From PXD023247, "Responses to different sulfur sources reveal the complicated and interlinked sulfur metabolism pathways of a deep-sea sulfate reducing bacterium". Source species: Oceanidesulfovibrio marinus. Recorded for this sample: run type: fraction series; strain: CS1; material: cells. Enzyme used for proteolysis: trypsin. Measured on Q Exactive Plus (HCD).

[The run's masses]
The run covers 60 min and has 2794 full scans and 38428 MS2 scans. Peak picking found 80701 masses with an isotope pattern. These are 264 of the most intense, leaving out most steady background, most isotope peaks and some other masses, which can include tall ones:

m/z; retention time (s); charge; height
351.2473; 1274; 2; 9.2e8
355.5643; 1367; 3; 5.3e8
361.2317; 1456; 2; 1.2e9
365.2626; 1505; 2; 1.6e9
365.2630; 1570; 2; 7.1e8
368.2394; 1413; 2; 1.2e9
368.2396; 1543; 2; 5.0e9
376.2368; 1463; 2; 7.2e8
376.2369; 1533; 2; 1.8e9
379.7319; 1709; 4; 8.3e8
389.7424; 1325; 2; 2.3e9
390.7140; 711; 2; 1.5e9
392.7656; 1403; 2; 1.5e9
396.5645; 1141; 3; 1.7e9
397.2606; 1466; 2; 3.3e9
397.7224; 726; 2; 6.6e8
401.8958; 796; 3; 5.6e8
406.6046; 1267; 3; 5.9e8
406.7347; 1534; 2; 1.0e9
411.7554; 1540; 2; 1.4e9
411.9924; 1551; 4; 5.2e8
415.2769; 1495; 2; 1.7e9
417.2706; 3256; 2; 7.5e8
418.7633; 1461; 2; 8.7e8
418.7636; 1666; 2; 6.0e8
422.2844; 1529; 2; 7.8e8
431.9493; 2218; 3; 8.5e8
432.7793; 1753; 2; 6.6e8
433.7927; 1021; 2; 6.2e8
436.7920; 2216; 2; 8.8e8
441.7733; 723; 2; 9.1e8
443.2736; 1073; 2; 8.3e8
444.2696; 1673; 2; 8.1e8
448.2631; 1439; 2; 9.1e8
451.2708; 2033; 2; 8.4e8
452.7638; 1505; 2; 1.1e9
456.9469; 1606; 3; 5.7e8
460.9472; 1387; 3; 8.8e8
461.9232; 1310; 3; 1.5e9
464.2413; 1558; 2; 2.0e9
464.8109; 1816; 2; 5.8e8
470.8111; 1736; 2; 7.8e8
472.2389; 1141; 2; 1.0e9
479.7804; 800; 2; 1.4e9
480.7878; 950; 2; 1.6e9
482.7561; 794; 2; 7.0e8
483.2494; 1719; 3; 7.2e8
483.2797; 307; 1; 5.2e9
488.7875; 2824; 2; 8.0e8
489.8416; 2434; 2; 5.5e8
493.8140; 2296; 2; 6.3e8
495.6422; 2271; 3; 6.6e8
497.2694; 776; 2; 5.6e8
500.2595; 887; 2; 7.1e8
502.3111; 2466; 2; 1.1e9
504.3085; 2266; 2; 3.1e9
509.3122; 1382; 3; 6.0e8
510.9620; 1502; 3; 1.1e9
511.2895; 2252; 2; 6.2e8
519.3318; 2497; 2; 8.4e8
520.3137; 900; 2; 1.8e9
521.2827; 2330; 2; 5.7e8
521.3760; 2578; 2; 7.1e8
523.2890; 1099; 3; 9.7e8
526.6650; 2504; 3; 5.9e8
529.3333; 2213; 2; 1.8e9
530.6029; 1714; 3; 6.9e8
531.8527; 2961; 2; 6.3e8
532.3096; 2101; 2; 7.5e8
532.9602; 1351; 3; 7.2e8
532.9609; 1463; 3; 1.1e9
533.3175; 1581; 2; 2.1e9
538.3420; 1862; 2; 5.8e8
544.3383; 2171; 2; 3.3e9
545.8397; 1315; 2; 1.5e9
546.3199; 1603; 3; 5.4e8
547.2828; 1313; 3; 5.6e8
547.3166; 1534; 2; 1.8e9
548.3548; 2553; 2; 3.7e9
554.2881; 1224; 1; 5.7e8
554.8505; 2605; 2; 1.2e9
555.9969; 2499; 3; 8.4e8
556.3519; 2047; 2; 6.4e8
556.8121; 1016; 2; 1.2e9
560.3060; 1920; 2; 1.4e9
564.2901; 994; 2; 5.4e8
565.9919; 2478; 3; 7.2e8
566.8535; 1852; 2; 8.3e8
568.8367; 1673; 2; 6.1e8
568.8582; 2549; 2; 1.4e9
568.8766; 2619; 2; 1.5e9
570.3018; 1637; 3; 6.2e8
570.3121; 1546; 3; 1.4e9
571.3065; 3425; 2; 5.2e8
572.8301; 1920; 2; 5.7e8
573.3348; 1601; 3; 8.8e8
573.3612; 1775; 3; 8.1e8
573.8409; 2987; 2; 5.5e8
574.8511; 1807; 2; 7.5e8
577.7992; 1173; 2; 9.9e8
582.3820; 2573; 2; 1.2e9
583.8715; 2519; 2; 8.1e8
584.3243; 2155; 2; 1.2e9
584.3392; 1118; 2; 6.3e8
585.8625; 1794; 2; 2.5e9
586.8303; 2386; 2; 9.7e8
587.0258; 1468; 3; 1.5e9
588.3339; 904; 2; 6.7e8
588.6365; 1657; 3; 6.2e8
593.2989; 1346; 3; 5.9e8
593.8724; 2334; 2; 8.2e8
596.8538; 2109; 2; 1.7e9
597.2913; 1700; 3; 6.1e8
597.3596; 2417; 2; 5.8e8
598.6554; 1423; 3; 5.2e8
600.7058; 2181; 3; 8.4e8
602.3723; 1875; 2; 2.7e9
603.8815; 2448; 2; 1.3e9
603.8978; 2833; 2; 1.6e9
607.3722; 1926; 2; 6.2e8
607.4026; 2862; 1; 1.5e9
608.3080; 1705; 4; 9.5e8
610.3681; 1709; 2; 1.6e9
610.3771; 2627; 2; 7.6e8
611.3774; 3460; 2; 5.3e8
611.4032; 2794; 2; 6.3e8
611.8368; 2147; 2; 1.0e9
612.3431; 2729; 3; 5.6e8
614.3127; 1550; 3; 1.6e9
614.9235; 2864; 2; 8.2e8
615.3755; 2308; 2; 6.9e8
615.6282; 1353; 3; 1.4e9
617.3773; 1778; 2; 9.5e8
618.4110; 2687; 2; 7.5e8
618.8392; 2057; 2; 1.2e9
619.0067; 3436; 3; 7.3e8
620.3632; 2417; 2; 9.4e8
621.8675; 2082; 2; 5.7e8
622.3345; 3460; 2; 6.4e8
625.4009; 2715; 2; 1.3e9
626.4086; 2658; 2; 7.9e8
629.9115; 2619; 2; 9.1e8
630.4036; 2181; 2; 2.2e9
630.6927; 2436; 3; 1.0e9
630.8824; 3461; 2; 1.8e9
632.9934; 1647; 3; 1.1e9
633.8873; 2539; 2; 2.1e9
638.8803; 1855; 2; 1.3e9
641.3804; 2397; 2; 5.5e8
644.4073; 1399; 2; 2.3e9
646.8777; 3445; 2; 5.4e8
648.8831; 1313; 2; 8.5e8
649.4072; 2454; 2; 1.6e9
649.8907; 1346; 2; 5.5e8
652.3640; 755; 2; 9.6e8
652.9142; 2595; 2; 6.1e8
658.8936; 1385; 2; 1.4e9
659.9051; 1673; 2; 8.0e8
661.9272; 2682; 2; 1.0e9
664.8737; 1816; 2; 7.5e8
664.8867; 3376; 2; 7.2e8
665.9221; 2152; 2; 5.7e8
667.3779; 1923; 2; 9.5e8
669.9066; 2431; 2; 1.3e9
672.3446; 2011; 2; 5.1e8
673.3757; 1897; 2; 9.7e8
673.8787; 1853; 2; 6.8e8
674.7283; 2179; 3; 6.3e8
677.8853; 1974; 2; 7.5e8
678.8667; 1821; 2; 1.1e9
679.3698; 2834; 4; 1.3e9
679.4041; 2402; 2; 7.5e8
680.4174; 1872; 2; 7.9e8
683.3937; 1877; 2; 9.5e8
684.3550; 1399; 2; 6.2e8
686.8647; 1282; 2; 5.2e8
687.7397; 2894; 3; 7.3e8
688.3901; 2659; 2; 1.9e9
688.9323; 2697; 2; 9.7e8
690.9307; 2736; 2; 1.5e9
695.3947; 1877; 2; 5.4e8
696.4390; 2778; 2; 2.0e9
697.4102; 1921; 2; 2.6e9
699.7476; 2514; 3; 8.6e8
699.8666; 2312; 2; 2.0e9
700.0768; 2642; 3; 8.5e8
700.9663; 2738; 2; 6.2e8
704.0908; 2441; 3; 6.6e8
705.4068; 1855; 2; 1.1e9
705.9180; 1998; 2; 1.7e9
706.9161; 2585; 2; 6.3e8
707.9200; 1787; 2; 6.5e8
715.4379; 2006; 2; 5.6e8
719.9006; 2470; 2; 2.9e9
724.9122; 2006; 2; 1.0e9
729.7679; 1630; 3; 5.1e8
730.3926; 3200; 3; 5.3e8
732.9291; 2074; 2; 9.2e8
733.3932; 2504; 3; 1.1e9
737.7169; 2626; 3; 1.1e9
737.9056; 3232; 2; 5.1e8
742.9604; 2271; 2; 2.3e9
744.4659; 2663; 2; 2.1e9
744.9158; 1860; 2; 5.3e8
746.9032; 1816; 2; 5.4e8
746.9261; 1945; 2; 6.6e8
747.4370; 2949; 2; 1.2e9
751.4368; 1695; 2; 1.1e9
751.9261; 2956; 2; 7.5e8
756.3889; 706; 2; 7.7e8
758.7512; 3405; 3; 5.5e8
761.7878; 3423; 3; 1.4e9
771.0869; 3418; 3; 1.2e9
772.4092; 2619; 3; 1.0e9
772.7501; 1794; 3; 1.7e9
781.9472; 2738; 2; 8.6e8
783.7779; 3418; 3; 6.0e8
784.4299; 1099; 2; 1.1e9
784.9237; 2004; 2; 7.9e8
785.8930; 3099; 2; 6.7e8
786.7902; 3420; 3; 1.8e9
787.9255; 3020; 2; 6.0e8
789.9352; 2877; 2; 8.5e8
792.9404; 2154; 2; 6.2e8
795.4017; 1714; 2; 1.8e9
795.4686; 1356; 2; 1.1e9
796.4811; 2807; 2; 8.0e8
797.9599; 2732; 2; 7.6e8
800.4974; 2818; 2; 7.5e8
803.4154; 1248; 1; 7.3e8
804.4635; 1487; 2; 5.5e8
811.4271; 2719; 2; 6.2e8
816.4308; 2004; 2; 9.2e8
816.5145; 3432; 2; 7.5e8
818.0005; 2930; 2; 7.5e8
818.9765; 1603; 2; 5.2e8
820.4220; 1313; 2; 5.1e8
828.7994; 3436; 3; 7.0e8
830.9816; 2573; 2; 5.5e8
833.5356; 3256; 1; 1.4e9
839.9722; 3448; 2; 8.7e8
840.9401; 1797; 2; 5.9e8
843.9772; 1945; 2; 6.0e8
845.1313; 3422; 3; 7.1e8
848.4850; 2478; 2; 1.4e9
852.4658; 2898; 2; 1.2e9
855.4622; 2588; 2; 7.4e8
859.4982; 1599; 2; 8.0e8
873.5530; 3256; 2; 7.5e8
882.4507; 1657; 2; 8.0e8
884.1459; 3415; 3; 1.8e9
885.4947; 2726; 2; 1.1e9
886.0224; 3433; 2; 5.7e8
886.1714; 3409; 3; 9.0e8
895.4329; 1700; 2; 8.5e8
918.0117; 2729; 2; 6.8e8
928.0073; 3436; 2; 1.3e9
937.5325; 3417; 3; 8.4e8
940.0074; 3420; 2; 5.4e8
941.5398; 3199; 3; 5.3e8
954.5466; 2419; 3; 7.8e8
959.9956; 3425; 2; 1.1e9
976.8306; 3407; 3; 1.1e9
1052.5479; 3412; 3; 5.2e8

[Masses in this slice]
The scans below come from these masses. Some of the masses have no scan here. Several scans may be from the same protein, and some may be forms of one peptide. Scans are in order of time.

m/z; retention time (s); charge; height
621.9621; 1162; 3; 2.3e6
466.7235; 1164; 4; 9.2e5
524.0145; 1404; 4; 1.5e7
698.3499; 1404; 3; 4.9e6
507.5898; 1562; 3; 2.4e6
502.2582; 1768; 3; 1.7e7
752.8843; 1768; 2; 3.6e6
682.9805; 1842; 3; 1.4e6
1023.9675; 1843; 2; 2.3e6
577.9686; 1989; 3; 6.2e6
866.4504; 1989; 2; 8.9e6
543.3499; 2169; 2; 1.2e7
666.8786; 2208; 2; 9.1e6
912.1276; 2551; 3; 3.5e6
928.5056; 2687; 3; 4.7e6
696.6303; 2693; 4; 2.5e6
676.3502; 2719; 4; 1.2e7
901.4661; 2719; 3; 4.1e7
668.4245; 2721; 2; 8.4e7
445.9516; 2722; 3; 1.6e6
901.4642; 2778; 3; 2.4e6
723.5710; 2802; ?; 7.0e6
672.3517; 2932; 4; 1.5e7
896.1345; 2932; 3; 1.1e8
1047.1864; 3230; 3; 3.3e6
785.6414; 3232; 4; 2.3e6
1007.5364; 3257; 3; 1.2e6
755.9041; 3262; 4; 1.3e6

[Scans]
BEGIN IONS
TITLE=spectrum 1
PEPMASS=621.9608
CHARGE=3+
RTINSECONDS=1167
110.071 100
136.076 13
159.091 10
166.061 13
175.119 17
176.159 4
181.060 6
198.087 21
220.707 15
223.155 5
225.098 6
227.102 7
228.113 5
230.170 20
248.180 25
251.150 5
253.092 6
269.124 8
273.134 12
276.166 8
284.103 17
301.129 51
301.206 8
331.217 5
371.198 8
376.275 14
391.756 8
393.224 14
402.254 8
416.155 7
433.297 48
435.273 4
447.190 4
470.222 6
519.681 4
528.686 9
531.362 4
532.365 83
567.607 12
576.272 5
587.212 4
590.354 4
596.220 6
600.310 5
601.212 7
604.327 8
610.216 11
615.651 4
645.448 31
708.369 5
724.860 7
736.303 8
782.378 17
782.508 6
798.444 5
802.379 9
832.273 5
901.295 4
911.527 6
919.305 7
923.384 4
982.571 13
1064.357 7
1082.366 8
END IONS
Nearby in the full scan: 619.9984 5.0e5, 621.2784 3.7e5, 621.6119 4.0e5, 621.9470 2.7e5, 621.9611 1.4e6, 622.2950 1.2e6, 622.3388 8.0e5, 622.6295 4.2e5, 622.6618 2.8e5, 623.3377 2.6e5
Putative peptide: YHDGDDEYSHIVGK[TMT6plex] (high, 99%)
Fragment matches: 110.071 is imm. H; 136.076 is imm. Y; 223.155 is internal HI-CO; 225.098 is internal SH; 230.170 is tag ion; 251.150 is internal HI; 253.092 is internal HD; 273.134 is a2; 301.129 is b2; 376.275 is y1; 391.756 is y5²⁺; 416.155 is b3; 433.297 is y2; 435.273 is y6²⁺; 532.365 is y3; 567.607 is y13³⁺; 601.212 is b10-H2O²⁺; 610.216 is b10²⁺; 645.448 is y4; 724.860 is y11²⁺; 782.378 is y12²⁺; 782.508 is y5; 832.273 is b7; 1064.357 is b9-H2O; 1082.366 is b9

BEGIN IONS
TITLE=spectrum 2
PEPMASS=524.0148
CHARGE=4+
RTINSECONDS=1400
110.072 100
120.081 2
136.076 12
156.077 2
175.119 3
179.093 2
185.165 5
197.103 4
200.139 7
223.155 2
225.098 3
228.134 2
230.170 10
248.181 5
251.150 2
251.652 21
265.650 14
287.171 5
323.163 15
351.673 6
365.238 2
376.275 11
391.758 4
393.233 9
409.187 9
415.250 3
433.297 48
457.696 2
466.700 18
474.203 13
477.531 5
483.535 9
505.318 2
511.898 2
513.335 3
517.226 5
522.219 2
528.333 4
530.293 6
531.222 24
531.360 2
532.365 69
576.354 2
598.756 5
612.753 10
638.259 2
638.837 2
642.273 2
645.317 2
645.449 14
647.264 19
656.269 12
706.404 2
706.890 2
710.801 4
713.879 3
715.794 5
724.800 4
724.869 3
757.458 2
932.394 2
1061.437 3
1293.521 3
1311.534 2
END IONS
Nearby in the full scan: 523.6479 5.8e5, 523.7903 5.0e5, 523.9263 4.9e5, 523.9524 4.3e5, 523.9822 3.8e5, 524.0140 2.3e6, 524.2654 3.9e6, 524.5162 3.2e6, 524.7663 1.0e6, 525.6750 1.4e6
Against scan 1, this peptide measures about 229.17 Da heavier. Shared peaks include that scan's y1, y2, y3, y4, y5²⁺ and y11²⁺. Moved by the same mass, divided by the ion's charge: that scan's b2 to 530.293, b3 to 645.317, b7 to 1061.437, b9 to 1311.534, b10²⁺ to 724.800.
Putative peptide: [TMT6plex]-YHDGDDEYSHIVGK[TMT6plex] (high, 99%)
Fragment matches: 110.072 is imm. H; 136.076 is imm. Y; 197.103 is internal SH-CO; 223.155 is internal HI-CO; 225.098 is internal SH; 230.170 is tag ion; 251.150 is internal HI; 265.650 is b2²⁺; 323.163 is b3²⁺; 351.673 is b4²⁺; 365.238 is a1; 376.275 is y1; 391.758 is y5²⁺; 393.233 is b1; 409.187 is b5²⁺; 433.297 is y2; 457.696 is b6-H2O²⁺; 466.700 is b6²⁺; 483.535 is b10³⁺; 522.219 is b7-H2O²⁺; 530.293 is b2; 531.222 is b7²⁺; 532.365 is y3; 612.753 is b8²⁺; 638.837 is y9²⁺; 645.317 is b3; 645.449 is y4; 647.264 is b9-H2O²⁺; 656.269 is b9²⁺; 715.794 is b10-H2O²⁺; 724.800 is b10²⁺; 724.869 is y11²⁺; 932.394 is b6; 1061.437 is b7; 1293.521 is b9-H2O; 1311.534 is b9

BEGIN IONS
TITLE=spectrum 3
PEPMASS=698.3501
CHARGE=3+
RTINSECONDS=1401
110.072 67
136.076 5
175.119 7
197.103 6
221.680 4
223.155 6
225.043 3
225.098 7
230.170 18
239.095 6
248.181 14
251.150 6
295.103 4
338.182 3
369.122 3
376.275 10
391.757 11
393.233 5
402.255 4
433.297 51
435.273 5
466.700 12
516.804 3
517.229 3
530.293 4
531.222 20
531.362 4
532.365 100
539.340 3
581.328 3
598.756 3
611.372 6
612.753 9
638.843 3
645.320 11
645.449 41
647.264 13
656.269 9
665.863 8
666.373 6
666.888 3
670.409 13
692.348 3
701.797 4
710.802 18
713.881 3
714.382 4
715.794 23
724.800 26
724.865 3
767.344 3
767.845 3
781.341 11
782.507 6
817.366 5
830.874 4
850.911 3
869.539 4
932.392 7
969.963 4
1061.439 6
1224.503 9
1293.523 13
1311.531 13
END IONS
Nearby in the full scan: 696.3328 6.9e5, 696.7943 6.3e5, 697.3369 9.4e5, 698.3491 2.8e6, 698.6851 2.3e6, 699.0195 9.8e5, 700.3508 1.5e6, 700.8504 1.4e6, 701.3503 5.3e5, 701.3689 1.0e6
Same neutral mass as scan 2, at another charge and at about the same time. The peaks in common include that scan's b10²⁺, y1, y2, y3, y4, y5²⁺, y9²⁺ and y11²⁺.
Putative peptide: [TMT6plex]-YHDGDDEYSHIVGK[TMT6plex] (high, 99%)
Fragment matches: 110.072 is imm. H; 136.076 is imm. Y; 197.103 is internal SH-CO; 223.155 is internal HI-CO; 225.098 is internal SH; 230.170 is tag ion; 251.150 is internal HI; 338.182 is internal SHI; 376.275 is y1; 391.757 is y5²⁺; 393.233 is b1; 433.297 is y2; 435.273 is y6²⁺; 466.700 is b6²⁺; 516.804 is y7²⁺; 530.293 is b2; 531.222 is b7²⁺; 532.365 is y3; 581.328 is y8²⁺; 612.753 is b8²⁺; 638.843 is y9²⁺; 645.320 is b3; 645.449 is y4; 647.264 is b9-H2O²⁺; 656.269 is b9²⁺; 692.348 is parent-H2O³⁺; 715.794 is b10-H2O²⁺; 724.800 is b10²⁺; 724.865 is y11²⁺; 781.341 is b11²⁺; 782.507 is y5; 817.366 is b5; 830.874 is b12²⁺; 850.911 is y13²⁺; 869.539 is y6; 932.392 is b6; 1061.439 is b7; 1224.503 is b8; 1293.523 is b9-H2O; 1311.531 is b9

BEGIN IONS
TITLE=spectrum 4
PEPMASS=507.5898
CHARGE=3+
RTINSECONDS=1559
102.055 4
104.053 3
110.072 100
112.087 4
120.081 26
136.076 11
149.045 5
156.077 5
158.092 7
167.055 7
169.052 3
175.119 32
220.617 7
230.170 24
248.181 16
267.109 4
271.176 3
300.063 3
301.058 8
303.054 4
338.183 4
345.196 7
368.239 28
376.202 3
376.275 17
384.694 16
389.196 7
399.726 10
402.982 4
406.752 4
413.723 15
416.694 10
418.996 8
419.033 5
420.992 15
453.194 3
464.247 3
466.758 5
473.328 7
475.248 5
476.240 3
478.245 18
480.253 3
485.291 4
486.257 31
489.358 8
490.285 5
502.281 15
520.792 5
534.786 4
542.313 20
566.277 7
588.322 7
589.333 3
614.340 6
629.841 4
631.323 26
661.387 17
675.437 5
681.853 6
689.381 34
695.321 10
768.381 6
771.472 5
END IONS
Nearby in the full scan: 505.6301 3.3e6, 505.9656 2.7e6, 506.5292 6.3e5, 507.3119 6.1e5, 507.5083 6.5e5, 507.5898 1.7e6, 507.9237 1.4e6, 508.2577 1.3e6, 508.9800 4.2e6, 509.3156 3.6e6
Putative peptide: [TMT6plex]-PGTGFHEIMM[Oxidation]R (low, 50%) / [TMT6plex]-PGTGFHEIM[Oxidation]MR (low, 45%)
Too few site-determining ions to place the modification firmly.
Fragment matches for the leading candidate: 102.055 is imm. E; 104.053 is imm. M; 110.072 is imm. H; 112.087 is imm. R-NH3; 120.081 is imm. F; 158.092 is y1-NH3; 175.119 is y1; 230.170 is tag ion; 267.109 is internal HE; 384.694 is y6-CH4SO²⁺; 389.196 is y3-CH4SO; 413.723 is b6²⁺; 416.694 is y6²⁺; 453.194 is y3; 478.245 is b7²⁺; 485.291 is b3; 486.257 is parent-CH4SO³⁺; 502.281 is y4-CH4SO; 534.786 is b8²⁺; 542.313 is b4; 566.277 is y4; 631.323 is y5-CH4SO; 661.387 is a5; 689.381 is b5; 695.321 is y5; 768.381 is y6-CH4SO

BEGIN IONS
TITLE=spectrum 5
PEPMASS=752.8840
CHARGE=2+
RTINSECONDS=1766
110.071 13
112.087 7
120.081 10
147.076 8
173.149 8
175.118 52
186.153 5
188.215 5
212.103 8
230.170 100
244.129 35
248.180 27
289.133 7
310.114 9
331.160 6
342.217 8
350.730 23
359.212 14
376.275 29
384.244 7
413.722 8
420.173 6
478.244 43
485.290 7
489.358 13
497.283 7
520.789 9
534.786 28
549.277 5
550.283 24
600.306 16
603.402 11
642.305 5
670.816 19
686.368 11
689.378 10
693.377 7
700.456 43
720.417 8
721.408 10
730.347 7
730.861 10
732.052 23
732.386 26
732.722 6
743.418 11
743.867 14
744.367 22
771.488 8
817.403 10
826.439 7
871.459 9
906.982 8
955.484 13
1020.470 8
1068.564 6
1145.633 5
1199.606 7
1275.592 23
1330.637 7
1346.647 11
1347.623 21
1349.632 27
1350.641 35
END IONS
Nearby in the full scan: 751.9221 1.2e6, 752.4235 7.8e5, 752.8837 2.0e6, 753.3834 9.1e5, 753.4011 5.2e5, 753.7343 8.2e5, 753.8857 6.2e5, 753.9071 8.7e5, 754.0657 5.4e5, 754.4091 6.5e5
Putative peptide: [TMT6plex]-PGTGFHEIMMR (high, 99%)
Fragment matches: 110.071 is imm. H; 112.087 is imm. R-NH3; 120.081 is imm. F; 175.118 is y1; 230.170 is tag ion; 289.133 is y2-NH3; 331.160 is y5-H2O²⁺; 384.244 is b2; 413.722 is b6²⁺; 420.173 is y3-NH3; 478.244 is b7²⁺; 485.290 is b3; 534.786 is b8²⁺; 550.283 is y4; 600.306 is b9²⁺; 689.378 is b5; 744.367 is parent-NH3²⁺; 826.439 is b6; 955.484 is b7; 1020.470 is y8; 1068.564 is b8; 1199.606 is b9; 1330.637 is b10

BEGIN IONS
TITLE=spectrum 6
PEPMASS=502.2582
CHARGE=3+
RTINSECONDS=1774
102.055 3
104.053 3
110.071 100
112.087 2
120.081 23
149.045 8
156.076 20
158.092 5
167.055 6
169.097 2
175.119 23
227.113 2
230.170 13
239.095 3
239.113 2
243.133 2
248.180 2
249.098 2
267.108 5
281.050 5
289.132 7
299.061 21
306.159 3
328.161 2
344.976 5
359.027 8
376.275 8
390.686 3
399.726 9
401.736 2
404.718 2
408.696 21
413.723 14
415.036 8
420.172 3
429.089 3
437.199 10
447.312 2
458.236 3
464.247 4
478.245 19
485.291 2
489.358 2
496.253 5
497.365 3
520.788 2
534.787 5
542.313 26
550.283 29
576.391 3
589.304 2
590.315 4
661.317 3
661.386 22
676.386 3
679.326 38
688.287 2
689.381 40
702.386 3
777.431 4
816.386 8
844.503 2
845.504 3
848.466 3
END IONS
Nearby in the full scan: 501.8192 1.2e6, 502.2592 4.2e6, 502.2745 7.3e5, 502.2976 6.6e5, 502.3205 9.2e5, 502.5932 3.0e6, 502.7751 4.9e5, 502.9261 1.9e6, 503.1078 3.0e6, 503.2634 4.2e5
Same neutral mass as scan 5, in a different charge state and at about the same time. Recurring here: that scan's b3, b5, b6²⁺, b7²⁺, b8²⁺, y1 and y4.
Putative peptide: [TMT6plex]-PGTGFHEIMMR (high, 99%)
Fragment matches: 102.055 is imm. E; 104.053 is imm. M; 110.071 is imm. H; 112.087 is imm. R-NH3; 120.081 is imm. F; 158.092 is y1-NH3; 175.119 is y1; 230.170 is tag ion; 239.113 is internal HE-CO; 243.133 is internal EI; 249.098 is internal HE-H2O; 267.108 is internal HE; 289.132 is y2-NH3; 306.159 is y2; 404.718 is b6-H2O²⁺; 408.696 is y6²⁺; 413.723 is b6²⁺; 420.172 is y3-NH3; 437.199 is y3; 478.245 is b7²⁺; 485.291 is b3; 496.253 is parent-H2O³⁺; 534.787 is b8²⁺; 542.313 is b4; 550.283 is y4; 661.317 is y5-H2O; 661.386 is a5; 679.326 is y5; 689.381 is b5; 816.386 is y6

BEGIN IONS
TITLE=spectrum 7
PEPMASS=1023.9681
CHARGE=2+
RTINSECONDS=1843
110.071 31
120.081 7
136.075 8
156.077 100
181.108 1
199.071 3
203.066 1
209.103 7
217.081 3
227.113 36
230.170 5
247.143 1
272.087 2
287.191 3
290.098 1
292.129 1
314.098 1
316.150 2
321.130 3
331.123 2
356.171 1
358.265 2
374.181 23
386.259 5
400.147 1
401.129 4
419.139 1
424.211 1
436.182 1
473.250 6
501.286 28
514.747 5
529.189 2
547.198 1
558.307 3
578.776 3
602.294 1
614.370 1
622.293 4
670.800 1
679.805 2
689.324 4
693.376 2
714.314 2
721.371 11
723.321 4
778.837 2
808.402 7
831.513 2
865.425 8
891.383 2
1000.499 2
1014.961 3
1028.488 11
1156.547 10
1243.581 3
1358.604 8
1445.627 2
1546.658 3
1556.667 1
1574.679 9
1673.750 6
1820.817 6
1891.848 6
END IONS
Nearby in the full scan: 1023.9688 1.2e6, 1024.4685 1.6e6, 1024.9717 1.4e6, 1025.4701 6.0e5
Putative peptide: [TMT6plex]-GVDGYSGYQSDSEVFAH (high, 99%)
Fragment matches: 110.071 is imm. H; 120.081 is imm. F; 136.075 is imm. Y; 156.077 is y1; 199.071 is internal SE-H2O; 203.066 is internal SD; 209.103 is y2-H2O; 217.081 is internal SE; 227.113 is y2; 230.170 is tag ion; 247.143 is internal VF; 272.087 is internal SDS-H2O; 287.191 is b1; 290.098 is internal SDS; 292.129 is internal YQ; 316.150 is internal SEV; 331.123 is internal QSD; 356.171 is y3-H2O; 358.265 is a2; 374.181 is y3; 386.259 is b2; 419.139 is internal SDSE; 436.182 is internal SGYQ; 473.250 is y4; 501.286 is b3; 558.307 is b4; 602.294 is y5; 689.324 is y6; 693.376 is a5; 721.371 is b5; 808.402 is b6; 865.425 is b7; 891.383 is y8; 1000.499 is a8; 1014.961 is parent-H2O²⁺; 1028.488 is b8; 1156.547 is b9; 1243.581 is b10; 1358.604 is b11; 1445.627 is b12; 1556.667 is b13-H2O; 1574.679 is b13; 1673.750 is b14; 1820.817 is b15; 1891.848 is b16

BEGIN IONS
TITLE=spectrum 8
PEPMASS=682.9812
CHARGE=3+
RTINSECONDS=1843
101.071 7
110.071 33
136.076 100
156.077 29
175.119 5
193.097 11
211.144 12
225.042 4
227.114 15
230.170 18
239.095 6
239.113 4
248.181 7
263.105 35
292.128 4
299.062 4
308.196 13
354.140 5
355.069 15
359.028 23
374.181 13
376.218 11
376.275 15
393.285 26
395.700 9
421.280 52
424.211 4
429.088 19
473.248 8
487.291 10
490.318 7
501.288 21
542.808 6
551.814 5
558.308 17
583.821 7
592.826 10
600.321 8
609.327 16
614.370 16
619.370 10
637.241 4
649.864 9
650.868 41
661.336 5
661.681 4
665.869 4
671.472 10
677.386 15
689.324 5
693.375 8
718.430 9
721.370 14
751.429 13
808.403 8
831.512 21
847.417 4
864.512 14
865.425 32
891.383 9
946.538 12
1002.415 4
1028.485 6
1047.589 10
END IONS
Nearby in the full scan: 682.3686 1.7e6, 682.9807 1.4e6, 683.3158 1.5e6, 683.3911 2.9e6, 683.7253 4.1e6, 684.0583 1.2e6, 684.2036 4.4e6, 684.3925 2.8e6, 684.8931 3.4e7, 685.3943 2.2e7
The same neutral mass as scan 7, at another charge and at about the same time. The peaks in common include scan 7's b7, b8, y1, y2, y3, y4, y6 and y8.
Putative peptide: [TMT6plex]-GVDGYSGYQSDSEVFAH (high, 99%)
Fragment matches: 101.071 is imm. Q; 110.071 is imm. H; 136.076 is imm. Y; 156.077 is y1; 227.114 is y2; 230.170 is tag ion; 374.181 is y3; 473.248 is y4; 501.288 is b3; 558.308 is b4; 689.324 is y6; 693.375 is a5; 721.370 is b5; 808.403 is b6; 847.417 is b7-H2O; 865.425 is b7; 891.383 is y8; 1002.415 is y9-NH3; 1028.485 is b8

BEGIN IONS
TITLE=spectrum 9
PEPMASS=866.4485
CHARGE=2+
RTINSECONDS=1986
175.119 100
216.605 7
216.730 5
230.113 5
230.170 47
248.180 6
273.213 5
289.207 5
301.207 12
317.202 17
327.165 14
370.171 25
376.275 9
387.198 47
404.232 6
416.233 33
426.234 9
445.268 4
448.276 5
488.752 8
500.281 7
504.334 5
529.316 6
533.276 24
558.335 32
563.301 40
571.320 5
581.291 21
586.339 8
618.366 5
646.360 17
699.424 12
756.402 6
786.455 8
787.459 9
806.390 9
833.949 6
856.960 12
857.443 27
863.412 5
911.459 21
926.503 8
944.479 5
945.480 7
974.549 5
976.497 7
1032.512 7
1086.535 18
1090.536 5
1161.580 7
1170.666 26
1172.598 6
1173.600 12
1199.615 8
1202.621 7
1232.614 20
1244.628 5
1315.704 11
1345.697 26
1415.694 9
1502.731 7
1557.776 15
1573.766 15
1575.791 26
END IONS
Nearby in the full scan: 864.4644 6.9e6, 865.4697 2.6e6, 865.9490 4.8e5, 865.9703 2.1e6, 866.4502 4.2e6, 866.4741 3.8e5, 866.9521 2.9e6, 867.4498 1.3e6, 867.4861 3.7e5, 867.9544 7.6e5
Putative peptide: [TMT6plex]-SSEIC[Carbamidomethyl]GLNAAIPDR (high, 99%)
Fragment matches: 175.119 is y1; 230.170 is tag ion; 289.207 is a1; 317.202 is b1; 370.171 is y3-NH3; 387.198 is y3; 404.232 is b2; 500.281 is y4; 533.276 is b3; 571.320 is y5; 618.366 is a4; 646.360 is b4; 756.402 is y7; 806.390 is b5; 857.443 is parent-H2O²⁺; 863.412 is b6; 926.503 is y9; 976.497 is b7; 1086.535 is y10; 1090.536 is b8; 1161.580 is b9; 1199.615 is y11; 1232.614 is b10; 1345.697 is b11; 1415.694 is y13; 1557.776 is b13

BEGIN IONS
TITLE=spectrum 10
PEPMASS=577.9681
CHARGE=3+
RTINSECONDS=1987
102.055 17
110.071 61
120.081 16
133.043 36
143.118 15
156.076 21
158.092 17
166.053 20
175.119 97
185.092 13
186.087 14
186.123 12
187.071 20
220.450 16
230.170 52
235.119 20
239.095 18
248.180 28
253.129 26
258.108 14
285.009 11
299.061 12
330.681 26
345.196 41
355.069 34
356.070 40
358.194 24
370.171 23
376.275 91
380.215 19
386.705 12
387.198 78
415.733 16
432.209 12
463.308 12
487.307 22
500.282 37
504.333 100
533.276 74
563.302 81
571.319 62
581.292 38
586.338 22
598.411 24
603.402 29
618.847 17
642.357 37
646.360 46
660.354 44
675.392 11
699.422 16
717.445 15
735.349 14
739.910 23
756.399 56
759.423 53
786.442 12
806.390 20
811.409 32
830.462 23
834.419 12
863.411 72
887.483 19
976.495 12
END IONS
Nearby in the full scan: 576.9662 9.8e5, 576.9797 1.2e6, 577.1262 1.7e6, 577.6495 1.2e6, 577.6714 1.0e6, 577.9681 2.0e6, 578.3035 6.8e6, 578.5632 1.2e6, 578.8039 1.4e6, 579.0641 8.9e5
The same neutral mass as scan 9, in a different charge state and at about the same time. Recurring here: that scan's b5, b6, b7, y1, y3, y4, y5 and y7.
Putative peptide: [TMT6plex]-SSEIC[Carbamidomethyl]GLNAAIPDR (high, 99%)
Fragment matches: 102.055 is imm. E; 133.043 is imm. C(cam); 158.092 is y1-NH3; 175.119 is y1; 230.170 is tag ion; 370.171 is y3-NH3; 387.198 is y3; 500.282 is y4; 533.276 is b3; 571.319 is y5; 642.357 is y6; 646.360 is b4; 756.399 is y7; 806.390 is b5; 863.411 is b6; 976.495 is b7

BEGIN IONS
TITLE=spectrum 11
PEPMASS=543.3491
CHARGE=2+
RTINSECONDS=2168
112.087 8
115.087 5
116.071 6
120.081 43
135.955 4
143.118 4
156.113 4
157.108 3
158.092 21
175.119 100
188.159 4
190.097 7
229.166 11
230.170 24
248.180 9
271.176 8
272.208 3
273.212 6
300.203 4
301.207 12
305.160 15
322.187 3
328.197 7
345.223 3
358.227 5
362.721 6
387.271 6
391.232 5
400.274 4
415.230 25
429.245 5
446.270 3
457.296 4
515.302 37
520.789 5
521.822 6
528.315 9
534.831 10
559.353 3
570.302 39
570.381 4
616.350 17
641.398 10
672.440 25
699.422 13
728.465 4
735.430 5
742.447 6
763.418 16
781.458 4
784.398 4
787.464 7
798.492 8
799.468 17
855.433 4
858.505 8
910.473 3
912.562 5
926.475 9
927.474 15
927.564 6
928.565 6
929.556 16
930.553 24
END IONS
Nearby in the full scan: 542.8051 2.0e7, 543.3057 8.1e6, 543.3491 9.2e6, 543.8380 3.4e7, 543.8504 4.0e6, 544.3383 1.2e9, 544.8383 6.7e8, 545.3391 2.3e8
Putative peptide: [TMT6plex]-QVLEVLR (high, 99%)
Fragment matches: 112.087 is imm. R-NH3; 157.108 is y1-H2O; 158.092 is y1-NH3; 175.119 is y1; 230.170 is tag ion; 271.176 is y2-NH3; 358.227 is b1; 387.271 is y3; 457.296 is b2; 534.831 is parent-NH3²⁺; 570.381 is b3; 699.422 is b4; 728.465 is y6; 781.458 is b5-NH3; 798.492 is b5
Looks chimeric with: [TMT6plex]-ADILTGIR (2+), giving 345.223 is y3; 446.270 is y4; 559.353 is y5; 672.440 is y6; 787.464 is y7

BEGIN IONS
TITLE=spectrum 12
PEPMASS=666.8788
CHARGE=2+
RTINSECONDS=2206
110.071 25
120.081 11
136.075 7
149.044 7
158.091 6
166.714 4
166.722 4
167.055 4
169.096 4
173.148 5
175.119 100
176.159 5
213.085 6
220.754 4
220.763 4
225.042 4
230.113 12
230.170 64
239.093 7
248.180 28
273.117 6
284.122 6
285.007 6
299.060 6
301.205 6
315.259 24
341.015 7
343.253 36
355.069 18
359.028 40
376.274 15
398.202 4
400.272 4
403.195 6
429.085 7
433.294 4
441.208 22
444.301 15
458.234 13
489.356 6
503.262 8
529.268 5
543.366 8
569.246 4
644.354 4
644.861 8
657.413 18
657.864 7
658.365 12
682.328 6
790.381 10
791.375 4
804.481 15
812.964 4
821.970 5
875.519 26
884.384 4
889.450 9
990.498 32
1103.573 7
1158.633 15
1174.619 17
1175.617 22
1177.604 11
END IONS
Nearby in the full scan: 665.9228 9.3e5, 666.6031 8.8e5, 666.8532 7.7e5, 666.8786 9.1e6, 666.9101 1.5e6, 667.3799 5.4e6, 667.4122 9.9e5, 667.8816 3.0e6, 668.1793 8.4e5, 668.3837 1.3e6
Putative peptide: [TMT6plex]-ITVNFAPADR (high, 99%)
Fragment matches: 120.081 is imm. F; 158.091 is y1-NH3; 169.096 is internal AP; 175.119 is y1; 230.170 is tag ion; 273.117 is y2-NH3; 284.122 is internal PAD; 315.259 is a1; 343.253 is b1; 441.208 is y4-NH3; 444.301 is b2; 458.234 is y4; 529.268 is y5; 543.366 is b3; 657.413 is b4; 657.864 is parent-H2O²⁺; 658.365 is parent-NH3²⁺; 790.381 is y7; 804.481 is b5; 875.519 is b6; 889.450 is y8; 990.498 is y9; 1158.633 is b9

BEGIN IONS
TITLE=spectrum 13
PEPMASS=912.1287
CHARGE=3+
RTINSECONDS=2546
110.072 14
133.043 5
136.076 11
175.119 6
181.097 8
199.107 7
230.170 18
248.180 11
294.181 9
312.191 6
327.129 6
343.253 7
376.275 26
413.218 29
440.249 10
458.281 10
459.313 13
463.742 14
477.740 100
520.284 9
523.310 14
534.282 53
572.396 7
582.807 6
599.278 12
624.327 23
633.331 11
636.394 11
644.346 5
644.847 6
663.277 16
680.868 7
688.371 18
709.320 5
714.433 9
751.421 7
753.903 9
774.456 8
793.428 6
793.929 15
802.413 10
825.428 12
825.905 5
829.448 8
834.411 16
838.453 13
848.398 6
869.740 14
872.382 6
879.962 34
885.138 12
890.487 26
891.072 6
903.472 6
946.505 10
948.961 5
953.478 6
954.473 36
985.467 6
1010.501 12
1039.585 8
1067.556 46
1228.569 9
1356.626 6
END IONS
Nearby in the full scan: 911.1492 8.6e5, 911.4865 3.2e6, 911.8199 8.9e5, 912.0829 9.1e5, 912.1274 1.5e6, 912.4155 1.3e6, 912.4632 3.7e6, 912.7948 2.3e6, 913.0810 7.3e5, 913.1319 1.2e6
Putative peptide: [TMT6plex]-IDTEHELPTLQW[Dioxidation]GDSDIM[Oxidation]K[TMT6plex] (fairly high, 90%)
Fragment matches: 110.072 is imm. H; 181.097 is internal PT-H2O; 199.107 is internal PT; 230.170 is tag ion; 294.181 is internal LPT-H2O; 312.191 is internal LPT; 343.253 is b1; 376.275 is y1; 413.218 is b5²⁺; 440.249 is internal PTLQ; 458.281 is b2; 459.313 is y2-CH4SO; 477.740 is b6²⁺; 523.310 is y2; 534.282 is b7²⁺; 572.396 is y3-CH4SO; 582.807 is b8²⁺; 624.327 is b9-H2O²⁺; 633.331 is b9²⁺; 636.394 is y3; 680.868 is b10-H2O²⁺; 688.371 is b4; 751.421 is y4; 753.903 is b11²⁺; 774.456 is y5-CH4SO; 802.413 is y12-CH4SO²⁺; 825.428 is b5; 834.411 is y12²⁺; 838.453 is y5; 946.505 is y7-CH4SO; 948.961 is b14²⁺; 953.478 is y6; 954.473 is b6; 1010.501 is y7; 1067.556 is b7; 1228.569 is y8; 1356.626 is y9

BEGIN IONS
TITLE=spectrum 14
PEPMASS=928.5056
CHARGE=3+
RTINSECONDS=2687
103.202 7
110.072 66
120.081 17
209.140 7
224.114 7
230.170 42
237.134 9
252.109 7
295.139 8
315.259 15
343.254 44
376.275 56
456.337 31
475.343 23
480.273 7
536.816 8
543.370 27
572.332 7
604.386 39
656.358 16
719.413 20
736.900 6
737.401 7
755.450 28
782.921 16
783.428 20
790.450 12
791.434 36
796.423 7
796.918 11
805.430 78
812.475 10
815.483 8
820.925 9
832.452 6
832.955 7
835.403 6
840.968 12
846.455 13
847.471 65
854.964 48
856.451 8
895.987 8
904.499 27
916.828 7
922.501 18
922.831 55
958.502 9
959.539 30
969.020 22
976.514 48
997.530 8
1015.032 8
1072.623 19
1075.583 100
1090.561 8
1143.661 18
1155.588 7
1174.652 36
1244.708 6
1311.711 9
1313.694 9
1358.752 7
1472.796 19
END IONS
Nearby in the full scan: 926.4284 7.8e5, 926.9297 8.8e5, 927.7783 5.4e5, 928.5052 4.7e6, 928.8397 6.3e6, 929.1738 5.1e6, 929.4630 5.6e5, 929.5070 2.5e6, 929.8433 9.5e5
Putative peptide: [TMT6plex]-IISPDGFIATNNHVVEGADEVK[TMT6plex] (high, 99%)
Fragment matches: 110.072 is imm. H; 120.081 is imm. F; 209.140 is internal HV-CO; 224.114 is internal NH-CO; 230.170 is tag ion; 237.134 is internal HV; 252.109 is internal NH; 315.259 is a1; 343.254 is b1; 376.275 is y1; 456.337 is b2; 475.343 is y2; 543.370 is b3; 604.386 is y3; 656.358 is y10²⁺; 719.413 is y4; 755.450 is b5; 790.450 is y5; 796.423 is b13-H2O²⁺; 796.918 is b13-NH3²⁺; 805.430 is b13²⁺; 812.475 is b6; 820.925 is y13²⁺; 846.455 is b14-NH3²⁺; 847.471 is y6; 854.964 is b14²⁺; 856.451 is y14²⁺; 895.987 is b15-NH3²⁺; 904.499 is b15²⁺; 922.501 is parent-H2O³⁺; 922.831 is parent-NH3³⁺; 958.502 is y7-H2O; 959.539 is b7; 969.020 is b16²⁺; 976.514 is y7; 997.530 is b17²⁺; 1015.032 is y17²⁺; 1072.623 is b8; 1075.583 is y8; 1090.561 is b19²⁺; 1143.661 is b9; 1155.588 is y20-H2O²⁺; 1174.652 is y9; 1244.708 is b10; 1311.711 is y10; 1358.752 is b11; 1472.796 is b12

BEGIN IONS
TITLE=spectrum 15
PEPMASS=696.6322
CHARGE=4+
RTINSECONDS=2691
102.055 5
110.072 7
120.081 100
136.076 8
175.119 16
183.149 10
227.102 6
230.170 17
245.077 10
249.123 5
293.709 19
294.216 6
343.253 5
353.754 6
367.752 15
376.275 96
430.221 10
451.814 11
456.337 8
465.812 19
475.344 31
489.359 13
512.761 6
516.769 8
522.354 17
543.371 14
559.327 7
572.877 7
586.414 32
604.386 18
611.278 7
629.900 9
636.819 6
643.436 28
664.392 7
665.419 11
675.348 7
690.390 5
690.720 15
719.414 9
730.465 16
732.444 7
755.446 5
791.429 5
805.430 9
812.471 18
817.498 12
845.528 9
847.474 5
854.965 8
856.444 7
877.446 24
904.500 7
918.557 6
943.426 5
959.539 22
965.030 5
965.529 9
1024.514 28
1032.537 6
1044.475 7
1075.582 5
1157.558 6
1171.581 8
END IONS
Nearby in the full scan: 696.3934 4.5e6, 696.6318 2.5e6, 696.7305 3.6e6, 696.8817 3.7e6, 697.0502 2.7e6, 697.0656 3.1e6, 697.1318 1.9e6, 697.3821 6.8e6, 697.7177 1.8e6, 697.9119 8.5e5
Same neutral mass as scan 14, at another charge and at about the same time. Recurring here: scan 14's b15²⁺, y1, y2, y3, y4, y6, y8 and y14²⁺.
Putative peptide: [TMT6plex]-IISPDGFIATNNHVVEGADEVK[TMT6plex] (high, 99%)
Fragment matches: 102.055 is imm. E; 110.072 is imm. H; 120.081 is imm. F; 230.170 is tag ion; 245.077 is internal DE; 343.253 is b1; 376.275 is y1; 456.337 is b2; 475.344 is y2; 543.371 is b3; 604.386 is y3; 719.414 is y4; 755.446 is b5; 805.430 is b13²⁺; 812.471 is b6; 847.474 is y6; 854.965 is b14²⁺; 856.444 is y14²⁺; 904.500 is b15²⁺; 959.539 is b7; 1075.582 is y8

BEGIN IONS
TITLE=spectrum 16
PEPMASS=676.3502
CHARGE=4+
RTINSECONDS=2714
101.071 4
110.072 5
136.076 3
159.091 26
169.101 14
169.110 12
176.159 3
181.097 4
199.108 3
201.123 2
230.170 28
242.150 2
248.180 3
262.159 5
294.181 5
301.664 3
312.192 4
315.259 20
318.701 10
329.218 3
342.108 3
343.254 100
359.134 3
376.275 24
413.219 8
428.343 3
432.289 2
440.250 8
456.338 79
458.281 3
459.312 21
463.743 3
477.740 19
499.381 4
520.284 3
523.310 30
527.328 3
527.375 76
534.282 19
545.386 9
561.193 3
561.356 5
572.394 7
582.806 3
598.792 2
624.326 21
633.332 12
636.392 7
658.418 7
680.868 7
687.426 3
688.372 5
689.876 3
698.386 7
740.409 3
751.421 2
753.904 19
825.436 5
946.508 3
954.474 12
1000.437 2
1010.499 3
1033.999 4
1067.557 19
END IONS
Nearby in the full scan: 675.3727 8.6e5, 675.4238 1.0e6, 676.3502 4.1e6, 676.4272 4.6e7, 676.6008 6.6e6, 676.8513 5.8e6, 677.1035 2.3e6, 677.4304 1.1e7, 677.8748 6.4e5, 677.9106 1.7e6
Relative to scan 13, this peptide measures about 31.99 Da lighter. Recurring here: that scan's b8²⁺, b9²⁺, b11²⁺, y1, y2, y3, y4 and y7.
Putative peptide: [TMT6plex]-IDTEHELPTLQWGDSDIM[Oxidation]K[TMT6plex] (high, 99%)
Fragment matches: 101.071 is imm. Q; 110.072 is imm. H; 159.091 is imm. W; 181.097 is internal PT-H2O; 199.108 is internal PT; 230.170 is tag ion; 242.150 is internal LQ; 262.159 is y2²⁺; 294.181 is internal LPT-H2O; 312.192 is internal LPT; 315.259 is a1; 318.701 is y3²⁺; 343.254 is b1; 359.134 is internal WGD; 376.275 is y1; 413.219 is b5²⁺; 440.250 is internal PTLQ; 458.281 is b2; 459.312 is y2-CH4SO; 477.740 is b6²⁺; 523.310 is y2; 534.282 is b7²⁺; 572.394 is y3-CH4SO; 582.806 is b8²⁺; 598.792 is y8²⁺; 624.326 is b9-H2O²⁺; 633.332 is b9²⁺; 636.392 is y3; 680.868 is b10-H2O²⁺; 687.426 is y4-CH4SO; 688.372 is b4; 689.876 is b10²⁺; 751.421 is y4; 753.904 is b11²⁺; 825.436 is b5; 946.508 is y7-CH4SO; 954.474 is b6; 1010.499 is y7; 1033.999 is b16²⁺; 1067.557 is b7

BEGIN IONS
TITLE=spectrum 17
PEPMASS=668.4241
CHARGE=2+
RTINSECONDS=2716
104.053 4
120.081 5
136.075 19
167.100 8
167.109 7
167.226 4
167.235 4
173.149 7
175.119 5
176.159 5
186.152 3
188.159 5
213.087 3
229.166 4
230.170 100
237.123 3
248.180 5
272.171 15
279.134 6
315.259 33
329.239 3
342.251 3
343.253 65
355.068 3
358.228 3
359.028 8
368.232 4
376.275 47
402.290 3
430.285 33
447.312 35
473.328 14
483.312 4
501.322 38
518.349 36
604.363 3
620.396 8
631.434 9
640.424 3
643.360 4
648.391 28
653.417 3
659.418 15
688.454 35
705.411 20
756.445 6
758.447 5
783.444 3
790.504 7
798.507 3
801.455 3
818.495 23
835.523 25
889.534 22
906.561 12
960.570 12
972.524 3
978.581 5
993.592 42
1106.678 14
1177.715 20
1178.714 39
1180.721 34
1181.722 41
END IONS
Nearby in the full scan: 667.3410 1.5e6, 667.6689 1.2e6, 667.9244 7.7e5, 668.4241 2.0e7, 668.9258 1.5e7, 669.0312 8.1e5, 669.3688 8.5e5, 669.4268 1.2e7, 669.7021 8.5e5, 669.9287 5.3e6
Putative peptide: [TMT6plex]-LSAFGLAAK[TMT6plex] (high, 99%)
Fragment matches: 120.081 is imm. F; 230.170 is tag ion; 315.259 is a1; 343.253 is b1; 376.275 is y1; 402.290 is a2; 430.285 is b2; 447.312 is y2; 473.328 is a3; 483.312 is b3-H2O; 501.322 is b3; 518.349 is y3; 620.396 is a4; 631.434 is y4; 648.391 is b4; 659.418 is parent-H2O²⁺; 688.454 is y5; 705.411 is b5; 790.504 is a6; 818.495 is b6; 835.523 is y6; 889.534 is b7; 906.561 is y7; 960.570 is b8; 993.592 is y8

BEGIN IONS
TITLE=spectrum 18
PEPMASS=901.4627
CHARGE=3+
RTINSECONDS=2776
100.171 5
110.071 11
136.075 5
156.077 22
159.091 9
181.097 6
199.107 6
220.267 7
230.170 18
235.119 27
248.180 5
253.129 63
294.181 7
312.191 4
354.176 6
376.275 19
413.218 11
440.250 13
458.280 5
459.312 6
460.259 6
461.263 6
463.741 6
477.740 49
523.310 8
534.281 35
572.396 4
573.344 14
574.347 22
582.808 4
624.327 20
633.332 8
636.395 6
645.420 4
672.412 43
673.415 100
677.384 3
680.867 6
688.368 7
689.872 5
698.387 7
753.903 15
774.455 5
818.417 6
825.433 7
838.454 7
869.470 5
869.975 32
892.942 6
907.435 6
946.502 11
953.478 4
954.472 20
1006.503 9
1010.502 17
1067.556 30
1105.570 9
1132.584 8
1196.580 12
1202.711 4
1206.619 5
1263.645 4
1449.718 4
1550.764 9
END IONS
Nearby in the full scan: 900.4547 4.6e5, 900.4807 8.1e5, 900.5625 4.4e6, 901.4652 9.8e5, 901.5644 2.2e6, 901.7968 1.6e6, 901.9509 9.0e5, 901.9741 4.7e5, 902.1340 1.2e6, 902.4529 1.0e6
Same neutral mass as scan 16, at another charge. Recurring here: scan 16's b8²⁺, b9²⁺, b10²⁺, b11²⁺, y1, y2, y3 and y7.
Putative peptide: [TMT6plex]-IDTEHELPTLQWGDSDIM[Oxidation]K[TMT6plex] (high, 99%)
Fragment matches: 110.071 is imm. H; 159.091 is imm. W; 230.170 is tag ion; 294.181 is internal LPT-H2O; 312.191 is internal LPT; 376.275 is y1; 413.218 is b5²⁺; 440.250 is internal PTLQ; 458.280 is b2; 459.312 is y2-CH4SO; 477.740 is b6²⁺; 523.310 is y2; 534.281 is b7²⁺; 572.396 is y3-CH4SO; 582.808 is b8²⁺; 624.327 is b9-H2O²⁺; 633.332 is b9²⁺; 636.395 is y3; 680.867 is b10-H2O²⁺; 688.368 is b4; 689.872 is b10²⁺; 753.903 is b11²⁺; 774.455 is y5-CH4SO; 818.417 is y12²⁺; 825.433 is b5; 838.454 is y5; 946.502 is y7-CH4SO; 953.478 is y6; 954.472 is b6; 1010.502 is y7; 1067.556 is b7; 1132.584 is y8-CH4SO; 1196.580 is y8

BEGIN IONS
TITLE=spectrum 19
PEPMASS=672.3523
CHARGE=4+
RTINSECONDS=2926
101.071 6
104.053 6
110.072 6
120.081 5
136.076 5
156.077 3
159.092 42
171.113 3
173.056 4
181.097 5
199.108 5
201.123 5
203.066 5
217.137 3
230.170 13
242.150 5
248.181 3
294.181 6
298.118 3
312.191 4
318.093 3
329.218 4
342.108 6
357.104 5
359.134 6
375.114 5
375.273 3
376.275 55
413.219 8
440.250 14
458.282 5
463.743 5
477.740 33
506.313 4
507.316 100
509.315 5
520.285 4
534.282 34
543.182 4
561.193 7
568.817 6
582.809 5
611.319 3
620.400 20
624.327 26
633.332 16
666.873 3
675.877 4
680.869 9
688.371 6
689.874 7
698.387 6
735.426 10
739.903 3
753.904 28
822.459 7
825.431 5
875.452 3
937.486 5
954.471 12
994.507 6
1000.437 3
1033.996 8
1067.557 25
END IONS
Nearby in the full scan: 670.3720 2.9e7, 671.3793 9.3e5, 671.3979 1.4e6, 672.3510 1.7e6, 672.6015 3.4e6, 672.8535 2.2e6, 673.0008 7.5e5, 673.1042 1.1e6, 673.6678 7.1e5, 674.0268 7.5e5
Compared with scan 18, this peptide measures about 15.99 Da lighter. Shared peaks include scan 18's b6²⁺, b7, b7²⁺, b8²⁺, b9²⁺, b10²⁺, b11²⁺ and y1. Shifted by that mass: scan 18's y2 to 507.316, y3 to 620.400, y5 to 822.459, y6 to 937.486, y7 to 994.507.
Putative peptide: [TMT6plex]-IDTEHELPTLQWGDSDIMK[TMT6plex] (high, 99%)
Fragment matches: 101.071 is imm. Q; 104.053 is imm. M; 110.072 is imm. H; 159.092 is imm. W; 171.113 is internal PT-CO; 173.056 is internal GD; 181.097 is internal PT-H2O; 199.108 is internal PT; 203.066 is internal DS; 230.170 is tag ion; 242.150 is internal LQ; 294.181 is internal LPT-H2O; 312.191 is internal LPT; 318.093 is internal DSD; 359.134 is internal WGD; 375.114 is internal GDSD; 376.275 is y1; 413.219 is b5²⁺; 440.250 is internal PTLQ; 458.282 is b2; 477.740 is b6²⁺; 507.316 is y2; 534.282 is b7²⁺; 582.809 is b8²⁺; 620.400 is y3; 624.327 is b9-H2O²⁺; 633.332 is b9²⁺; 680.869 is b10-H2O²⁺; 688.371 is b4; 689.874 is b10²⁺; 735.426 is y4; 753.904 is b11²⁺; 822.459 is y5; 825.431 is b5; 875.452 is b13²⁺; 937.486 is y6; 954.471 is b6; 994.507 is y7; 1033.996 is b16²⁺; 1067.557 is b7

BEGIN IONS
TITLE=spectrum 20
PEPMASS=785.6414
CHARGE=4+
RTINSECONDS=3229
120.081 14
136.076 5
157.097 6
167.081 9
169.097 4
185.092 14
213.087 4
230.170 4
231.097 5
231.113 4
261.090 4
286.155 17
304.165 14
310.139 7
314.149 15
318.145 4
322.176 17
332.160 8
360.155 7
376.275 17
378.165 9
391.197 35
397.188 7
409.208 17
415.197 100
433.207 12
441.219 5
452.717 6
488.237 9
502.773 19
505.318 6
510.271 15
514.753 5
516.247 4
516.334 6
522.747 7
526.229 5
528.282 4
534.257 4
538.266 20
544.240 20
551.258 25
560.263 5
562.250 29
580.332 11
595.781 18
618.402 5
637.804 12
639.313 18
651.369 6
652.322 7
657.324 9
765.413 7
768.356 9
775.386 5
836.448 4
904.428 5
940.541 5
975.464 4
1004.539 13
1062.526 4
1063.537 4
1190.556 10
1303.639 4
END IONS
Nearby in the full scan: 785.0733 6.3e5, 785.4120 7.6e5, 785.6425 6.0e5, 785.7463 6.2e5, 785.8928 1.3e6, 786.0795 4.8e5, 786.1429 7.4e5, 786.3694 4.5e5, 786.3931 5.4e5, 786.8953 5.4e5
Putative peptide: [TMT6plex]-ALDMDEASGALISSVMEGEPAANAGM[Oxidation]K[TMT6plex] (fairly high, 90%)
Fragment matches: 230.170 is tag ion; 376.275 is y1; 502.773 is y8²⁺; 516.334 is y3-CH4SO; 580.332 is y3; 651.369 is y4; 765.413 is y5; 775.386 is b5; 836.448 is y6; 904.428 is b6; 940.541 is y8-CH4SO; 975.464 is b7; 1004.539 is y8; 1190.556 is b10; 1303.639 is b11

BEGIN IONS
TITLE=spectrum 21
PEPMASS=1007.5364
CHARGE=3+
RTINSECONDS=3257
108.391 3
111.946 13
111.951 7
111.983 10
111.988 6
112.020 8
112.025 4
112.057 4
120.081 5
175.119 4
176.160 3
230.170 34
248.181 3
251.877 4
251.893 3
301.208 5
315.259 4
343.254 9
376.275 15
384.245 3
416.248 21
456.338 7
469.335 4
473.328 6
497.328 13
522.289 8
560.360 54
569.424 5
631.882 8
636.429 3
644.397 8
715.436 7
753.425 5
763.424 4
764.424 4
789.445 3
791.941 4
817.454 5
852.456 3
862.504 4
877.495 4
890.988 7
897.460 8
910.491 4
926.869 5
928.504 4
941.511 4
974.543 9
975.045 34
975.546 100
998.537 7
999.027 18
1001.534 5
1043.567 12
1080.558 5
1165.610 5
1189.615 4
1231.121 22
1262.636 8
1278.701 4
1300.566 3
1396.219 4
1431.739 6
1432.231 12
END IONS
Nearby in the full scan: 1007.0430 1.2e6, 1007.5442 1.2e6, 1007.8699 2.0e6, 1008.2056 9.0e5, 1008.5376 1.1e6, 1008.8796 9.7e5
Putative peptide: [TMT6plex]-PGIFAFSSEIC[Carbamidomethyl]GLNAAIPDRDPSK[TMT6plex] (high, 99%)
Fragment matches: 120.081 is imm. F; 230.170 is tag ion; 376.275 is y1; 384.245 is b2; 416.248 is y5²⁺; 469.335 is a3; 497.328 is b3; 522.289 is y7²⁺; 560.360 is y3; 644.397 is b4; 715.436 is b5; 763.424 is y12²⁺; 791.941 is y13²⁺; 862.504 is b6; 928.504 is y15²⁺; 1001.534 is parent-H2O³⁺; 1043.567 is y7; 1165.610 is b9; 1231.121 is b21²⁺; 1262.636 is y21²⁺; 1278.701 is b10

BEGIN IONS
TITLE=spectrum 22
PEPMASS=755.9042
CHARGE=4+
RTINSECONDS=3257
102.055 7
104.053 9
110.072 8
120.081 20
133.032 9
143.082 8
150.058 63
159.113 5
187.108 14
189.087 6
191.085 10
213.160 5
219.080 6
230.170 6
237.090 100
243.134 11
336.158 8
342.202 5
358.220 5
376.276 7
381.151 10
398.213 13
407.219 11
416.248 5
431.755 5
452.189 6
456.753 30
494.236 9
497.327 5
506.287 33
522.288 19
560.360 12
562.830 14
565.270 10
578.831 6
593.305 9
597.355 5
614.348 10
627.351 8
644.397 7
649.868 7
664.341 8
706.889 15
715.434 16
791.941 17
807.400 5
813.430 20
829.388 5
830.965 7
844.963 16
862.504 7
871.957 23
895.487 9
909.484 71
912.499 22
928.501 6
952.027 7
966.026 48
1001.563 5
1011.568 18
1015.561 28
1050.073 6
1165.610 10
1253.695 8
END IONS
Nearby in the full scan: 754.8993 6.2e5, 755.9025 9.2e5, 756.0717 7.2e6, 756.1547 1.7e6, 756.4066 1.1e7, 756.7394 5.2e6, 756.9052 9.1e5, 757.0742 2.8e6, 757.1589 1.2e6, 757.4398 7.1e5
Same neutral mass as scan 21, at another charge and at about the same time. Recurring here: that scan's b6, b9, y1, y3, y5²⁺, y7²⁺, y13²⁺ and y15²⁺.
Putative peptide: [TMT6plex]-PGIFAFSSEIC[Carbamidomethyl]GLNAAIPDRDPSK[TMT6plex] (high, 99%)
Fragment matches: 102.055 is imm. E; 120.081 is imm. F; 230.170 is tag ion; 376.276 is y1; 416.248 is y5²⁺; 497.327 is b3; 522.288 is y7²⁺; 560.360 is y3; 578.831 is y8²⁺; 614.348 is y9²⁺; 644.397 is b4; 649.868 is y10²⁺; 706.889 is y11²⁺; 715.434 is b5; 791.941 is y13²⁺; 862.504 is b6; 871.957 is y14²⁺; 928.501 is y15²⁺; 1165.610 is b9

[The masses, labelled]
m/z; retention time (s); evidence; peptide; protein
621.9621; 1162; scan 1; YHDGDDEYSHIVGK[TMT6plex]; Deoxyguanosinetriphosphate triphosphohydrolase (A0ABX6NGE6)
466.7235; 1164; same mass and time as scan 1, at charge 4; YHDGDDEYSHIVGK[TMT6plex]; Deoxyguanosinetriphosphate triphosphohydrolase (A0ABX6NGE6)
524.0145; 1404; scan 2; [TMT6plex]-YHDGDDEYSHIVGK[TMT6plex]; Deoxyguanosinetriphosphate triphosphohydrolase (A0ABX6NGE6)
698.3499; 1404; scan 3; [TMT6plex]-YHDGDDEYSHIVGK[TMT6plex]; Deoxyguanosinetriphosphate triphosphohydrolase (A0ABX6NGE6)
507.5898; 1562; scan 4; [TMT6plex]-PGTGFHEIMM[Oxidation]R (site uncertain); Deoxyguanosinetriphosphate triphosphohydrolase (A0ABX6NGE6)
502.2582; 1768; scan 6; [TMT6plex]-PGTGFHEIMMR; Deoxyguanosinetriphosphate triphosphohydrolase (A0ABX6NGE6)
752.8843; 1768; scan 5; [TMT6plex]-PGTGFHEIMMR; Deoxyguanosinetriphosphate triphosphohydrolase (A0ABX6NGE6)
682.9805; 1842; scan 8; [TMT6plex]-GVDGYSGYQSDSEVFAH; Glutamate synthase (A0A6P1ZLE9)
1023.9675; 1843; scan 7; [TMT6plex]-GVDGYSGYQSDSEVFAH; Glutamate synthase (A0A6P1ZLE9)
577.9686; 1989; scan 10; [TMT6plex]-SSEIC[Carbamidomethyl]GLNAAIPDR; Glutamate synthase (A0A6P1ZLE9)
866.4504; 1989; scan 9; [TMT6plex]-SSEIC[Carbamidomethyl]GLNAAIPDR; Glutamate synthase (A0A6P1ZLE9)
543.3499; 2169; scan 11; [TMT6plex]-QVLEVLR; ATP-binding protein (A0ABX6NI81)
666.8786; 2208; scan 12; [TMT6plex]-ITVNFAPADR; ATP-binding protein (A0ABX6NI81)
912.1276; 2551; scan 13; [TMT6plex]-IDTEHELPTLQW[Dioxidation]GDSDIM[Oxidation]K[TMT6plex]; Probable periplasmic serine endoprotease DegP-like (A0A6P1ZJX4)
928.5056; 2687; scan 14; [TMT6plex]-IISPDGFIATNNHVVEGADEVK[TMT6plex]; Probable periplasmic serine endoprotease DegP-like (A0A6P1ZJX4)
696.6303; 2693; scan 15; [TMT6plex]-IISPDGFIATNNHVVEGADEVK[TMT6plex]; Probable periplasmic serine endoprotease DegP-like (A0A6P1ZJX4)
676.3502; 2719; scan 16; [TMT6plex]-IDTEHELPTLQWGDSDIM[Oxidation]K[TMT6plex]; Probable periplasmic serine endoprotease DegP-like (A0A6P1ZJX4)
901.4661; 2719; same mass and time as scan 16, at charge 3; [TMT6plex]-IDTEHELPTLQWGDSDIM[Oxidation]K[TMT6plex]; Probable periplasmic serine endoprotease DegP-like (A0A6P1ZJX4)
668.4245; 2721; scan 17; [TMT6plex]-LSAFGLAAK[TMT6plex]; Deoxyguanosinetriphosphate triphosphohydrolase (A0ABX6NGE6)
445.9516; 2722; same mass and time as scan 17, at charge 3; [TMT6plex]-LSAFGLAAK[TMT6plex]; Deoxyguanosinetriphosphate triphosphohydrolase (A0ABX6NGE6)
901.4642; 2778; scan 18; [TMT6plex]-IDTEHELPTLQWGDSDIM[Oxidation]K[TMT6plex]; Probable periplasmic serine endoprotease DegP-like (A0A6P1ZJX4)
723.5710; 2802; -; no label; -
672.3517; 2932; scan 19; [TMT6plex]-IDTEHELPTLQWGDSDIMK[TMT6plex]; Probable periplasmic serine endoprotease DegP-like (A0A6P1ZJX4)
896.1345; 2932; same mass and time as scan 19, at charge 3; [TMT6plex]-IDTEHELPTLQWGDSDIMK[TMT6plex]; Probable periplasmic serine endoprotease DegP-like (A0A6P1ZJX4)
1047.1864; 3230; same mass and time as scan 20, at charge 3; [TMT6plex]-ALDMDEASGALISSVMEGEPAANAGM[Oxidation]K[TMT6plex]; Probable periplasmic serine endoprotease DegP-like (A0A6P1ZJX4)
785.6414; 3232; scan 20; [TMT6plex]-ALDMDEASGALISSVMEGEPAANAGM[Oxidation]K[TMT6plex]; Probable periplasmic serine endoprotease DegP-like (A0A6P1ZJX4)
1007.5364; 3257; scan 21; [TMT6plex]-PGIFAFSSEIC[Carbamidomethyl]GLNAAIPDRDPSK[TMT6plex]; Glutamate synthase (A0A6P1ZLE9)
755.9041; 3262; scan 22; [TMT6plex]-PGIFAFSSEIC[Carbamidomethyl]GLNAAIPDRDPSK[TMT6plex]; Glutamate synthase (A0A6P1ZLE9)

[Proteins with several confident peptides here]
- Scans 1, 2, 3, 4, 5, 6 and 17: 3 peptides of Deoxyguanosinetriphosphate triphosphohydrolase (E8L03_12505, A0ABX6NGE6). These scans cover residues 285-298, 386-394 and 423-433 of its 463 residues.
- Scans 7, 8, 9, 10, 21 and 22: 3 peptides of Glutamate synthase (DQK91_01375, A0A6P1ZLE9). These scans cover residues 223-239 and 321-344 of its 376 residues.
- Scans 11 and 12: 2 peptides of ATP-binding protein (E8L03_12860, A0ABX6NI81). These scans cover residues 65-74 and 318-324 of its 514 residues.
- Scans 13, 14, 15, 16, 18, 19 and 20: 3 peptides of Probable periplasmic serine endoprotease DegP-like (DQK91_06545, A0A6P1ZJX4). These scans cover residues 115-136, 166-184 and 300-326 of its 495 residues.